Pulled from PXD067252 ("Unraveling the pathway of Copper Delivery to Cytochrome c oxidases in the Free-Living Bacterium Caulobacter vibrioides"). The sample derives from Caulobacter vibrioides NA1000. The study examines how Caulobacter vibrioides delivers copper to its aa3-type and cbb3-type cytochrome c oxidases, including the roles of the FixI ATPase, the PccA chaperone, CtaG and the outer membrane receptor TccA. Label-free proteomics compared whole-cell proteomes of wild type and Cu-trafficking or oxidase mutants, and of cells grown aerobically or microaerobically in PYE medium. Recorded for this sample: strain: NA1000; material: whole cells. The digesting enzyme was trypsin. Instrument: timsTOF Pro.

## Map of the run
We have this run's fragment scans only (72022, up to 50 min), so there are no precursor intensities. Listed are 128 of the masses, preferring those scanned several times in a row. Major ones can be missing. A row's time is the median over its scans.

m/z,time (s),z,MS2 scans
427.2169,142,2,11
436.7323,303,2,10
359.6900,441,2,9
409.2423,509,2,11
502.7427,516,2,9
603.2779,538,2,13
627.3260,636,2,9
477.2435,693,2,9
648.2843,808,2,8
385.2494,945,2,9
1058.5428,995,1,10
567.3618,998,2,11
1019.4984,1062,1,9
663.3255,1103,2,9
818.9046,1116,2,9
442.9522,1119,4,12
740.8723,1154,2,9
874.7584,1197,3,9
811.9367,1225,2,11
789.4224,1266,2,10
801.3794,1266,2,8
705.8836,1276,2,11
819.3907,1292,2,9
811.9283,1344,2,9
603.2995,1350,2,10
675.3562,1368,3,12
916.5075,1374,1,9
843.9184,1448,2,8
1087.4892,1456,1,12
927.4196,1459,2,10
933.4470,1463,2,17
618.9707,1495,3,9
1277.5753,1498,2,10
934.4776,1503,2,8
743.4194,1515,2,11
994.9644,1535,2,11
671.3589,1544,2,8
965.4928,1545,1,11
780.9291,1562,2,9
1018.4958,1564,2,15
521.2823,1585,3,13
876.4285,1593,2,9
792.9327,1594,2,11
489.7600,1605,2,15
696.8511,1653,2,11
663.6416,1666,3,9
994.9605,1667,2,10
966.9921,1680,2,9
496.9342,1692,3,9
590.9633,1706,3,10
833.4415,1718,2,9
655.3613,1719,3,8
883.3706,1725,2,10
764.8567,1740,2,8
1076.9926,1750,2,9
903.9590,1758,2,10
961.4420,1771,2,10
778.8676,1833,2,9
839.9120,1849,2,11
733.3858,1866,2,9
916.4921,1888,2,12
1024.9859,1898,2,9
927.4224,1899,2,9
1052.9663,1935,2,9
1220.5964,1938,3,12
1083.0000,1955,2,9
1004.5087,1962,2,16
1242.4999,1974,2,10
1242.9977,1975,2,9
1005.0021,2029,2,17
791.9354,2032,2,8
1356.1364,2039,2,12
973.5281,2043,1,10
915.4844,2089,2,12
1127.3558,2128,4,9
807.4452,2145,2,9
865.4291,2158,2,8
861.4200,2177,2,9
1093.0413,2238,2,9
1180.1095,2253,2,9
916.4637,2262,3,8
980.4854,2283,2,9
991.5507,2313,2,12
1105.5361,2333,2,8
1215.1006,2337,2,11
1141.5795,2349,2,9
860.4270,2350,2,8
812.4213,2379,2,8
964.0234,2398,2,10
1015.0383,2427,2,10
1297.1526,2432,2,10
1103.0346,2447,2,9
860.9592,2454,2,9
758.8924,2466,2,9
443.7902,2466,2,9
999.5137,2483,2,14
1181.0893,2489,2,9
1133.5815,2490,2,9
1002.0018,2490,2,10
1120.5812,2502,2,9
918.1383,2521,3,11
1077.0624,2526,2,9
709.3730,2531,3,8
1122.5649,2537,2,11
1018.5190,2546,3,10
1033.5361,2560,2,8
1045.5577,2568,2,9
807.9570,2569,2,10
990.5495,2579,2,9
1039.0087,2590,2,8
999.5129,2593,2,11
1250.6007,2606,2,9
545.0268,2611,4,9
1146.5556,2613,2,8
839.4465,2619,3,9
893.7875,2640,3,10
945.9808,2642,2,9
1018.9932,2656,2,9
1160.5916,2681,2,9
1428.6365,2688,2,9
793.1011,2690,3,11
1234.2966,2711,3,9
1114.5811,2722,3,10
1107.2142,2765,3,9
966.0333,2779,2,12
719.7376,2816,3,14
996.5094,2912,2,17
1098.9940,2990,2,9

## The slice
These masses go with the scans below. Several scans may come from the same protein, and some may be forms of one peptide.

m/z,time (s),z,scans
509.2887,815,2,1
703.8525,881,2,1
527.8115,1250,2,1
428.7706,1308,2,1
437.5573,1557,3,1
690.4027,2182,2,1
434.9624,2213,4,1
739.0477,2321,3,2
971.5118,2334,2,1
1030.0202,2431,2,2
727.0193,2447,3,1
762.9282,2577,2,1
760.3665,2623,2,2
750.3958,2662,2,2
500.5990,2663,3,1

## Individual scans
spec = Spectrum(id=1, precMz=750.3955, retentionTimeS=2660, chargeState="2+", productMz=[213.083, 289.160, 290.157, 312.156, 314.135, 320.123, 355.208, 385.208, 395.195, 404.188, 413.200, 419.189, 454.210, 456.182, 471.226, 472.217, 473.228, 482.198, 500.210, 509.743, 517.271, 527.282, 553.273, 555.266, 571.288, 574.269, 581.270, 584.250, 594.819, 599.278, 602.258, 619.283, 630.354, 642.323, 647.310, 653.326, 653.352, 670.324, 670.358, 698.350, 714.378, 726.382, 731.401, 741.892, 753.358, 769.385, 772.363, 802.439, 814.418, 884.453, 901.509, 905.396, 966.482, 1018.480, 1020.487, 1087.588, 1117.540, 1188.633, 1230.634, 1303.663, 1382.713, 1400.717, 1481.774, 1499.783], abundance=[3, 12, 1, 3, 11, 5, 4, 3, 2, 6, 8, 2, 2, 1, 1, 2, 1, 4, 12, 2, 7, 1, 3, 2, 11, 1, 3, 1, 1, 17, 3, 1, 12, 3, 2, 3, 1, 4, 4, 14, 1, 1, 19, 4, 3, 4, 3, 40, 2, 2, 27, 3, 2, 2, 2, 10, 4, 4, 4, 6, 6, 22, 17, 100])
Best candidate: VPDTWVATLLDNR - 99%
Fragment annotation:
ion	m/z
y2	289.16
b3	312.16
PDT internal	314.14
a4	385.21
b4-H2O	395.20
y3	404.19
b4	413.20
PDTW internal	500.21
y4	517.27
a5	571.29
b5-H2O	581.27
y10^2+	594.82
b5	599.28
y5	630.35
a6	670.36
b6	698.35
y6-NH3	714.38
y6	731.40
b7	769.39
y7	802.44
y8	901.51
y9	1087.59
y10	1188.63
y11	1303.66
y12-H2O	1382.71
y12	1400.72
precursor	1499.78

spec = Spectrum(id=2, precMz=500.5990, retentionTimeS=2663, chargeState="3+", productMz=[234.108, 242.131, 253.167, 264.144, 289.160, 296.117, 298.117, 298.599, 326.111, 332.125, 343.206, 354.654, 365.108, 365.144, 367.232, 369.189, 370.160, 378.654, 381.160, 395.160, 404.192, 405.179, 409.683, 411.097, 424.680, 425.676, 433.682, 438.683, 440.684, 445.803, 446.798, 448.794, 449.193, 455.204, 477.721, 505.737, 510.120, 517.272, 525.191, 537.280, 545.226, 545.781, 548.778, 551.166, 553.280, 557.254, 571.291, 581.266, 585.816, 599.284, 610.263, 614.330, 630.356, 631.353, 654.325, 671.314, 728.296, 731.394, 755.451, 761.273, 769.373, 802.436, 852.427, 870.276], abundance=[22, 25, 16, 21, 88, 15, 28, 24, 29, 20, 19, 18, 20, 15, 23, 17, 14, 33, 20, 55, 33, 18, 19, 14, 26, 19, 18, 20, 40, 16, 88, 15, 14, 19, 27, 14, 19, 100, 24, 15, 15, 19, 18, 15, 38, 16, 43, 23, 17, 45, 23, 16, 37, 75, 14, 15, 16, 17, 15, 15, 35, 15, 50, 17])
The same neutral mass as scan 1, in a different charge state and at about the same time. The peaks in common include that scan's b5, b7, y2, y3, y4, y5, y6 and y7.
Best candidate: VPDTWVATLLDNR - 99%
Fragment annotation:
ion	m/z
y2	289.16
y3	404.19
y4	517.27
b5-H2O	581.27
y10-H2O^2+	585.82
b5	599.28
y5	630.36
y6	731.39
b7	769.37
y7	802.44
b8-H2O	852.43

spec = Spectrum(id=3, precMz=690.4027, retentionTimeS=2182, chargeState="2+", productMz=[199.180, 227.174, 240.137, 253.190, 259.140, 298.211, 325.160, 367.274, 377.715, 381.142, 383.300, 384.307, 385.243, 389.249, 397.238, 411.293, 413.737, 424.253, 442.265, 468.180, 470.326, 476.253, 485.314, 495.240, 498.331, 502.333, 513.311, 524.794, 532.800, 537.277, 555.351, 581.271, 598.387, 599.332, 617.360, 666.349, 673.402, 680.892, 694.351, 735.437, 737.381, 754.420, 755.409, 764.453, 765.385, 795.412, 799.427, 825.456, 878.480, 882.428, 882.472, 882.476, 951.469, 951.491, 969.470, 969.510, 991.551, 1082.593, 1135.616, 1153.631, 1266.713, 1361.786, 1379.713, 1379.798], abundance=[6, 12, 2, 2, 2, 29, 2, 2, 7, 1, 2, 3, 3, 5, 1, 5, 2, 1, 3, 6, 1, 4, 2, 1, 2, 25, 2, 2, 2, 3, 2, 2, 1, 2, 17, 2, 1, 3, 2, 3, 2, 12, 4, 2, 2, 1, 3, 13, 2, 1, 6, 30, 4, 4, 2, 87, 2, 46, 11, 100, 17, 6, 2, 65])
Best candidate: LIALSGAHDLLTR - 99%
Fragment annotation:
ion	m/z
a2	199.18
b2	227.17
y2-NH3	259.14
b3	298.21
y6^2+	377.72
a4	383.30
IALS internal	385.24
y3	389.25
b4	411.29
y9-H2O^2+	476.25
b5	498.33
y4	502.33
y10-H2O^2+	532.80
b6	555.35
y5	617.36
y6	754.42
y7	825.46
y8	882.48
y9-H2O	951.49
y9	969.51
b10	991.55
y10	1082.59
y11-H2O	1135.62
y11	1153.63
y12	1266.71
precursor	1379.80

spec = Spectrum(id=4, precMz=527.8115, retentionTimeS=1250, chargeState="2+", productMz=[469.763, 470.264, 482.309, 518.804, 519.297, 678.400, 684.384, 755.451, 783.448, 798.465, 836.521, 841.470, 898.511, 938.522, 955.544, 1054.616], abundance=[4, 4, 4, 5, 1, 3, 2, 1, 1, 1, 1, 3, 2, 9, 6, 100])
Best candidate: VPYGRPLPR - 90%
Fragment annotation:
ion	m/z
y8-NH3^2+	469.76
y8-NH3^2+ M+1	470.26
y4	482.31
precursor-H2O^2+	518.80
precursor-NH3^2+	519.30
y6-NH3	678.40
PYGRPL internal	684.38
a7	755.45
b7	783.45
y7-NH3	841.47
y8-NH3	938.52
y8	955.54
precursor	1054.62

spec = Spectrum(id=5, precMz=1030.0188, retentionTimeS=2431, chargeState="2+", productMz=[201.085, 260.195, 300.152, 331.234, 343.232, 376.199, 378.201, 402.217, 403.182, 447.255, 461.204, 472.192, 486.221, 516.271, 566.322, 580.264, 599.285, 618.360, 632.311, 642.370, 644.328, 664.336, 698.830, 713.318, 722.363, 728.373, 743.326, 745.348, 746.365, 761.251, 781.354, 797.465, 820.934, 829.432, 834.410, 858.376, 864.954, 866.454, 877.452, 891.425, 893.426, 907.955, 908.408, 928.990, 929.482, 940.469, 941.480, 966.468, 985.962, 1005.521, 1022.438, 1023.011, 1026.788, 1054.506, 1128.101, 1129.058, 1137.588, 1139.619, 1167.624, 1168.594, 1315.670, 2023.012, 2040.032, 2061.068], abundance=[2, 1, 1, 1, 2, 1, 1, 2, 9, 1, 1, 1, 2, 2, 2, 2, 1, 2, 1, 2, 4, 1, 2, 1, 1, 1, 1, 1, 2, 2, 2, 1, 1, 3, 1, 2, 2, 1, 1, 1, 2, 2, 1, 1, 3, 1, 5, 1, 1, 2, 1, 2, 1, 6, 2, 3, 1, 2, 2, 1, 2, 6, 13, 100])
Best candidate: TTEALQTFINEHDLDALK - 90%
Fragment annotation:
ion	m/z
y2	260.20
y3	331.23
b4	403.18
b5	516.27
b6	644.33
b16-H2O^2+	891.43
y16^2+	928.99
y8	940.47
b9	1005.52
y9	1054.51
y10	1167.62

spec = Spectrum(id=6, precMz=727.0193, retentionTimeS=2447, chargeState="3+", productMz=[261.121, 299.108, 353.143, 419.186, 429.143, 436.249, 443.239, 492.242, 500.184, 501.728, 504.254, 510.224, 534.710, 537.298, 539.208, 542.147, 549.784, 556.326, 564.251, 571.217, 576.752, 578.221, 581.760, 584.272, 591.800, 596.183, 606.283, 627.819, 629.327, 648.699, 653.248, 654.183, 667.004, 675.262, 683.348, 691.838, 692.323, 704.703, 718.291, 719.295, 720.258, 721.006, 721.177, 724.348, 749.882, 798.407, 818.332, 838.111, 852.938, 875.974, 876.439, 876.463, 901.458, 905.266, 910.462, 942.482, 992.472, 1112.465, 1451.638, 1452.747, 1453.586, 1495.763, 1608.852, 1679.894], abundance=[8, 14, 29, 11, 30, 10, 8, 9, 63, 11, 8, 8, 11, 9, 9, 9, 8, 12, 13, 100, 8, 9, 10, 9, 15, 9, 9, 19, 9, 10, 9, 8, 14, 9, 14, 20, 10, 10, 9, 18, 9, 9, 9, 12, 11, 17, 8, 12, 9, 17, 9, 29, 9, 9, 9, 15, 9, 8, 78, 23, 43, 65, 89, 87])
Best candidate: (pyro)-EADMAALIEASLGAHGDRVDR - 40%
Fragment annotation:
ion	m/z
b4	429.14
b5	500.18
b6	571.22
y11^2+	591.80
y13^2+	691.84
precursor-H2O^3+	721.01
y17^2+	875.97
y14	1495.76
y15	1608.85
y16	1679.89

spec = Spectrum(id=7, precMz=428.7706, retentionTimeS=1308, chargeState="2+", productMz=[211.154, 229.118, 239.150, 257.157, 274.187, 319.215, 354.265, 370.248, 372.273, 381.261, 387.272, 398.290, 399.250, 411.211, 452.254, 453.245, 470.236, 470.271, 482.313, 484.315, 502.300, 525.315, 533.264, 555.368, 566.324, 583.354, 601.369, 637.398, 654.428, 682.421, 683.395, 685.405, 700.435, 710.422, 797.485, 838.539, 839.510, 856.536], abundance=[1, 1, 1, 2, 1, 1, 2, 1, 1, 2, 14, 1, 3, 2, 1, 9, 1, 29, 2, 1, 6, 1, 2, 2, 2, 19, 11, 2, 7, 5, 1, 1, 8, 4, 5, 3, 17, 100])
Best candidate: RVVDLVR - 99%
Fragment annotation:
ion	m/z
DL internal	229.12
b2-NH3	239.15
y2-NH3	257.16
y2	274.19
y3-NH3	370.25
y3	387.27
b4-H2O	452.25
b4-NH3	453.25
b4	470.27
y4	502.30
b5-NH3	566.32
b5	583.35
y5	601.37
a6	654.43
b6	682.42
y6	700.44
precursor	856.54

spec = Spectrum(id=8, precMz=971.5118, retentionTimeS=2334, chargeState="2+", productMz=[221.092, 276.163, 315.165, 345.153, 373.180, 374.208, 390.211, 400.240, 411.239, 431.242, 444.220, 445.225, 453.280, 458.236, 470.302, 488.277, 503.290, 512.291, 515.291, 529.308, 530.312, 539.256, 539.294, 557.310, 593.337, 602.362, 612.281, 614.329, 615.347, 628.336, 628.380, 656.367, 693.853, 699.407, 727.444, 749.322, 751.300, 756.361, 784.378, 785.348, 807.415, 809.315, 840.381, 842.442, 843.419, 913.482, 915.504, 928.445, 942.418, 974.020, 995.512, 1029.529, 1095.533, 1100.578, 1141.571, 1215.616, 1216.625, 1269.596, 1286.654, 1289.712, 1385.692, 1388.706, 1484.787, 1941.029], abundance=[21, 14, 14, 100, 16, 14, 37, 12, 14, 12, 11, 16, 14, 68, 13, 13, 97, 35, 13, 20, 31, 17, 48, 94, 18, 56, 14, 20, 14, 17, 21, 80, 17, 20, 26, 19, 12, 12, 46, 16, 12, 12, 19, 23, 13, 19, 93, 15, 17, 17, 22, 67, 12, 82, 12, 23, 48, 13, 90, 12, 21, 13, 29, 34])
Best candidate: TGWIVVADANGQQVLNTR - 99%
Fragment annotation:
ion	m/z
y2	276.16
b3	345.15
y3-NH3	373.18
y3	390.21
b4	458.24
y4	503.29
b5-H2O	539.29
b5	557.31
y5	602.36
a6	628.38
b6	656.37
b8	842.44
b9	913.48
y8	915.50
y9	1029.53
y10	1100.58
y11	1215.62
y12-NH3	1269.60
y12	1286.65
y13	1385.69
y14	1484.79

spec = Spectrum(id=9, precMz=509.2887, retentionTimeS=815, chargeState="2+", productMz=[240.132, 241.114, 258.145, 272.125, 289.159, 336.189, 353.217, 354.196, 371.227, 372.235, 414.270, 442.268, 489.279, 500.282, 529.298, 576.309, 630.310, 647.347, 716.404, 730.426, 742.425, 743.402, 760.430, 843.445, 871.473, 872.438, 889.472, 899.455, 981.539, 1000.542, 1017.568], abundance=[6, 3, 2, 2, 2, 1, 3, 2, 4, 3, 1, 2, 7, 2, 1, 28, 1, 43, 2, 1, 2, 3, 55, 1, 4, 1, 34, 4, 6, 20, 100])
Best candidate: KELASTVNR - 99%
Fragment annotation:
ion	m/z
b2-H2O	240.13
b2-NH3	241.11
b2	258.15
y2	289.16
b3-H2O	353.22
b3-NH3	354.20
b3	371.23
a4	414.27
b4	442.27
y4	489.28
precursor-H2O^2+	500.28
b5	529.30
y5	576.31
y6	647.35
y7-H2O	742.43
y7-NH3	743.40
y7	760.43
b8	843.45
y8-H2O	871.47
y8-NH3	872.44
y8	889.47
precursor	1017.57

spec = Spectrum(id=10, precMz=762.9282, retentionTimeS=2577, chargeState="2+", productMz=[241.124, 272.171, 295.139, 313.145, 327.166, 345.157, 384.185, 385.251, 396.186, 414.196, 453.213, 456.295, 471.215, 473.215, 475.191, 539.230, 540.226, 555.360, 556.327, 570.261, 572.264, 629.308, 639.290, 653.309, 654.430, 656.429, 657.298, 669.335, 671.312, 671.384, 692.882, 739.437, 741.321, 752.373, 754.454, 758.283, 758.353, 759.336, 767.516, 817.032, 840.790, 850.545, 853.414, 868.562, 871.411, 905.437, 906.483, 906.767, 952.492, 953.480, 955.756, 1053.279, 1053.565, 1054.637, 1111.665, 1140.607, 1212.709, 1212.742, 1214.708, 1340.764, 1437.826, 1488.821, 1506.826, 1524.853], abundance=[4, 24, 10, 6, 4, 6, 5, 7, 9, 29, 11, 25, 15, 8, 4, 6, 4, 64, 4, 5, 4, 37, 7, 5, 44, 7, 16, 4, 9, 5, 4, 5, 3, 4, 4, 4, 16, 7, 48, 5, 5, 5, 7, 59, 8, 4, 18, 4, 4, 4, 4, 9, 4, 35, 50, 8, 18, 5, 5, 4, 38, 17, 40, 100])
Best candidate: SPQTGWTLVVAIPR - 99%
Fragment annotation:
ion	m/z
y2	272.17
b3-H2O	295.14
b3	313.15
PQT internal	327.17
TGW internal	345.16
PQTG internal	384.19
y3	385.25
b4-H2O	396.19
b4	414.20
b5-H2O	453.21
y4	456.30
b5	471.22
QTGW internal	473.22
y5	555.36
y10^2+	556.33
a6	629.31
b6-H2O	639.29
y6	654.43
b6	657.30
PQTGWT internal	671.31
b7-NH3	741.32
b7	758.35
y7	767.52
y8-H2O	850.55
b8-H2O	853.41
y8	868.56
b9-H2O	952.49
b9-NH3	953.48
y9	1054.64
y10	1111.67
b11	1140.61
y11	1212.71
y12	1340.76
y13	1437.83
precursor	1524.85

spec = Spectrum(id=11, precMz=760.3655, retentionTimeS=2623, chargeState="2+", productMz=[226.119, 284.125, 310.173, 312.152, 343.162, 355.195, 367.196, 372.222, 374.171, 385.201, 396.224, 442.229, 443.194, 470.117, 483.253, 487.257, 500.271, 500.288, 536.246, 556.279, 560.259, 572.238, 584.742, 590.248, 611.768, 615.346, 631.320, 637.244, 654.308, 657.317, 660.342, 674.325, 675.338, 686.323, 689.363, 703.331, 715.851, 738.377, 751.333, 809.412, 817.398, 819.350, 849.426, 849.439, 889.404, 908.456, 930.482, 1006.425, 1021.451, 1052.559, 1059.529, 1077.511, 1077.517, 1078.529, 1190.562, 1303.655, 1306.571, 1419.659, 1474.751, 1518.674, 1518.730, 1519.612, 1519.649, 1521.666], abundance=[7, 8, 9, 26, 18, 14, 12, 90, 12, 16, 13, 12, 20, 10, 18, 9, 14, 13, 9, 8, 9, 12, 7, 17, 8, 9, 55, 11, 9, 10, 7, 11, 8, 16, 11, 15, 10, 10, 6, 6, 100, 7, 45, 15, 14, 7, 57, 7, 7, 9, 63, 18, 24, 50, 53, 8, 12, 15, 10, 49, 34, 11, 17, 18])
Best candidate: ESLMELWMQPQK - 99%
Fragment annotation:
ion	m/z
QP internal	226.12
b3-H2O	312.15
y3-NH3	355.20
y3	372.22
LME internal	374.17
b4-H2O	443.19
y4-NH3	483.25
LMEL internal	487.26
b5-H2O	572.24
b5	590.25
y5	631.32
a6	675.34
b6	703.33
y6	817.40
b7	889.40
y7	930.48
y8	1059.53
y9	1190.56
y10	1303.66

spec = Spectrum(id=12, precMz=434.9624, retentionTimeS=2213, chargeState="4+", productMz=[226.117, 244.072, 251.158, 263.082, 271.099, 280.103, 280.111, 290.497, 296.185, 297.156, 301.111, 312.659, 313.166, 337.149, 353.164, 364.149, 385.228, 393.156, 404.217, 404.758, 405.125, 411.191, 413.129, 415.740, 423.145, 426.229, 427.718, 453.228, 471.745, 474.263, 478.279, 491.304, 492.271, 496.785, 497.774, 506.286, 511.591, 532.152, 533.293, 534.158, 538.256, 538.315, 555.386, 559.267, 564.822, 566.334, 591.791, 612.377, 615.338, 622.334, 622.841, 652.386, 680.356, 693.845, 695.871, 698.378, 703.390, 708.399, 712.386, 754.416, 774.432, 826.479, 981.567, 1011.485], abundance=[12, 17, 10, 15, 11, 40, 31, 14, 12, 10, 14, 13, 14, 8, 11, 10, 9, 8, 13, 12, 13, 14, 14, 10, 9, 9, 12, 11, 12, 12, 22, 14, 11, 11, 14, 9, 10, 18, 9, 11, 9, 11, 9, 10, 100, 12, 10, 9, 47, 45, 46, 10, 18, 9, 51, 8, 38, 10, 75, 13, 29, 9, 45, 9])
Best candidate: GEC(cam)FDFLRPHGFVR - 99%
Fragment annotation:
ion	m/z
y7-NH3^2+	426.23
y4	478.28
y9^2+	564.82
y5	615.34
y10^2+	622.33
y10^2+ M+1	622.84
y11^2+	695.87
y6	712.39
y8	981.57

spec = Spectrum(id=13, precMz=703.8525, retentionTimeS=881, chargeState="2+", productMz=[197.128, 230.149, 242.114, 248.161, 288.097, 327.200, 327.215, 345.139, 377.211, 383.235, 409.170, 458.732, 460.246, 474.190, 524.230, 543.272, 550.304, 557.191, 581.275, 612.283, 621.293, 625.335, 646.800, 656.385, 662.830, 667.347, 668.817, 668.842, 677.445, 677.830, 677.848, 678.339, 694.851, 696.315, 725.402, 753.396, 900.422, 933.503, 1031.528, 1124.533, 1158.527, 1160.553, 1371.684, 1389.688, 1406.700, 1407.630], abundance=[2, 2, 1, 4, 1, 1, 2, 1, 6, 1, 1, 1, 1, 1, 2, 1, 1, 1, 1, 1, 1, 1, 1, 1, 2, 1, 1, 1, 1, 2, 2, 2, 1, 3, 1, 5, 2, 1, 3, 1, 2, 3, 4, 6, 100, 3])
Best candidate: VRAPGSGQYNETK - 90%
Fragment annotation:
ion	m/z
y2-H2O	230.15
y2	248.16
b3	327.22
b8^2+	377.21
b9^2+	458.73
b6-H2O	550.30
b7	625.34
precursor-H2O^2+	694.85
a8	725.40
b8	753.40
precursor	1406.70

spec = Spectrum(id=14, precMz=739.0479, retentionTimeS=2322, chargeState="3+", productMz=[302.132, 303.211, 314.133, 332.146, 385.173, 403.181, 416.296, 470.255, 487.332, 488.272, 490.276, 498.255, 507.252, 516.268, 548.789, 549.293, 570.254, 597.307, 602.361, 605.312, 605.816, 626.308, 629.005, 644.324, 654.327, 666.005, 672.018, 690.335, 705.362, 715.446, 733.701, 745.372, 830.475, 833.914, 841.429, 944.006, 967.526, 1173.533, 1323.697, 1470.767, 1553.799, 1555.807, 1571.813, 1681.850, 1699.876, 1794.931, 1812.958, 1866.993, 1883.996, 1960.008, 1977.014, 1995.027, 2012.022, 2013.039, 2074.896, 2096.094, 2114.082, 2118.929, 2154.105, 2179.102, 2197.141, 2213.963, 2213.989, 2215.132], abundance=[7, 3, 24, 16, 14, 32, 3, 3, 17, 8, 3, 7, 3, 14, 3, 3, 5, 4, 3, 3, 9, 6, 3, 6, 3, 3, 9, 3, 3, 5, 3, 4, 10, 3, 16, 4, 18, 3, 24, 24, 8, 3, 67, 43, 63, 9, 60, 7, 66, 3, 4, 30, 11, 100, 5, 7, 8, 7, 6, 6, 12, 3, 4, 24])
Against scan 5, this peptide measures about 156.10 Da heavier. The peaks in common include that scan's b4, b5 and b6. Shifted by that mass: that scan's y2 to 416.30 (y3 here), y3 to 487.33 (y4 here), y10 to 1323.70 (y11 here).
Best candidate: TTEALQTFINEHDLDALKR - 99%
Fragment annotation:
ion	m/z
TEA internal	302.13
y2	303.21
b3-H2O	314.13
b3	332.15
b4-H2O	385.17
b4	403.18
y3	416.30
y4	487.33
a5	488.27
b5-H2O	498.26
b5	516.27
y9^2+	548.79
y9^2+ M+1	549.29
y5	602.36
y10^2+	605.82
b6-H2O	626.31
b6	644.32
y18^3+	705.36
y6	715.45
b7	745.37
y7	830.48
y14-H2O^2+	841.43
y8	967.53
y11	1323.70
y12	1470.77
y13-H2O	1553.80
y13	1571.81
y14-H2O	1681.85
y14	1699.88
y15-H2O	1794.93
y15	1812.96
y16	1884.00
y17-H2O	1995.03
y17	2013.04
y18	2114.08
precursor	2215.13

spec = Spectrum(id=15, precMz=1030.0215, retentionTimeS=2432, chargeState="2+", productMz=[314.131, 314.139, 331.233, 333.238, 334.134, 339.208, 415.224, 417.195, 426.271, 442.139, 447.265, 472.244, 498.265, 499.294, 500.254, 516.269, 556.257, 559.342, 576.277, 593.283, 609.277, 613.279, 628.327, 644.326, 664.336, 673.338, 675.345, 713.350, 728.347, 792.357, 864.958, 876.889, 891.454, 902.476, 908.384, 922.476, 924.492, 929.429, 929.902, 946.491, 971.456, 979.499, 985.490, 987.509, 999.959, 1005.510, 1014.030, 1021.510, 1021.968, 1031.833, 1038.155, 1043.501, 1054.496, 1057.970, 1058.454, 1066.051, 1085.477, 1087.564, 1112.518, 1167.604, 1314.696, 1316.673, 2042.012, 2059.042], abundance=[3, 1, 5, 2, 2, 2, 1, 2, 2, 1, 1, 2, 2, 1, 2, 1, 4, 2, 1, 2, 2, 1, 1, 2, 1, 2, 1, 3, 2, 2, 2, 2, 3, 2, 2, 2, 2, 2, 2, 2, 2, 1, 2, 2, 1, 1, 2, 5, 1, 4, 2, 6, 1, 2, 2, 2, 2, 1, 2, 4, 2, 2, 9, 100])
The same precursor as scan 5 and at about the same time. The peaks in common include that scan's b5, b6, b9, y3, y9 and y10.
Best candidate: TTEALQTFINEHDLDALK - 90%
Fragment annotation:
ion	m/z
b3-H2O	314.13
y3	331.23
b5-H2O	498.27
b5	516.27
y5	559.34
b6	644.33
b7-NH3	728.35
y8-H2O	922.48
y17^2+	979.50
b9-H2O	987.51
b9	1005.51
precursor-NH3^2+	1021.51
y9	1054.50
y10	1167.60
precursor	2059.04

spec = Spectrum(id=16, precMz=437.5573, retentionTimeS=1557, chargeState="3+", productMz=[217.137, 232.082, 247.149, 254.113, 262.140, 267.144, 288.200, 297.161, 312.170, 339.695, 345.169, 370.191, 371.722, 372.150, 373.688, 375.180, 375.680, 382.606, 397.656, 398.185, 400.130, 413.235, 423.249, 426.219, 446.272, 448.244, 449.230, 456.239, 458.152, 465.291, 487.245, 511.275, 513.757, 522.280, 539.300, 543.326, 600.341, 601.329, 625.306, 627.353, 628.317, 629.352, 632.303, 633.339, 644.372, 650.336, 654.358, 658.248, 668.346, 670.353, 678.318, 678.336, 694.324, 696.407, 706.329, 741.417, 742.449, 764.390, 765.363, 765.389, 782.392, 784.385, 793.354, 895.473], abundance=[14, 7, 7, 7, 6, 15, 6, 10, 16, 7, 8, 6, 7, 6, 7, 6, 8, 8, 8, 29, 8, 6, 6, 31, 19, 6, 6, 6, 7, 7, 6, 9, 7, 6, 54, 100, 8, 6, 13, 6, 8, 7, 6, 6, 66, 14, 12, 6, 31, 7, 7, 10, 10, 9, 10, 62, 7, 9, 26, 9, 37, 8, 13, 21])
Best candidate: QGVMINELNHR - 99%
Fragment annotation:
ion	m/z
b3-H2O	267.14
b4-H2O	398.19
y3	426.22
y7^2+	448.24
b5-H2O	511.28
y8^2+	513.76
y4-NH3	522.28
y4	539.30
b6-H2O	625.31
y5-H2O	650.34
y5	668.35
y6-H2O	764.39
y6-NH3	765.36
y6	782.39
y7	895.47

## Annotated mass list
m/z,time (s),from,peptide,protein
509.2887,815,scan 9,KELASTVNR,histidine kinase (A0A0H3CB64)
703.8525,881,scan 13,VRAPGSGQYNETK,lipA
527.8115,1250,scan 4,VPYGRPLPR,histidine kinase (A0A0H3CB64)
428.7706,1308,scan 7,RVVDLVR,Xre-family transcriptional regulator (A0A0H3C9Q5)
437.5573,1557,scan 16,QGVMINELNHR,histidine kinase (A0A0H3CB64)
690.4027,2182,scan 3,LIALSGAHDLLTR,histidine kinase (A0A0H3CB64)
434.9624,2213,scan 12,GEC(cam)FDFLRPHGFVR,Transglutaminase-like enzyme (A0A0H3C8M8)
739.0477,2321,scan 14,TTEALQTFINEHDLDALKR,Transglutaminase-like enzyme (A0A0H3C8M8)
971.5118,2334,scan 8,TGWIVVADANGQQVLNTR,histidine kinase (A0A0H3CB64)
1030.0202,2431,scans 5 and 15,TTEALQTFINEHDLDALK,Transglutaminase-like enzyme (A0A0H3C8M8)
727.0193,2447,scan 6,(pyro)-EADMAALIEASLGAHGDRVDR (only a guess),"histidine kinase (A0A0H3CB64), if the peptide is right"
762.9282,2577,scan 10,SPQTGWTLVVAIPR,histidine kinase (A0A0H3CB64)
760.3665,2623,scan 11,ESLMELWMQPQK,Transglutaminase-like enzyme (A0A0H3C8M8)
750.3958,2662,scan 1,VPDTWVATLLDNR,histidine kinase (A0A0H3CB64)
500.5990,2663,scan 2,VPDTWVATLLDNR,histidine kinase (A0A0H3CB64)

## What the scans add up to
- Scans 1, 2, 3, 4, 8, 9, 10 and 16: 7 peptides of histidine kinase (CCNA_03003, A0A0H3CB64). These scans cover residues 107-133, 198-210, 261-283, 362-372 and 403-415 of its 556 residues. Scan 6 may belong here too.
- Scans 5, 11, 12, 14 and 15: 4 peptides of Transglutaminase-like enzyme (CCNA_01672, A0A0H3C8M8). These scans cover residues 19-30 and 107-139 of its 325 residues.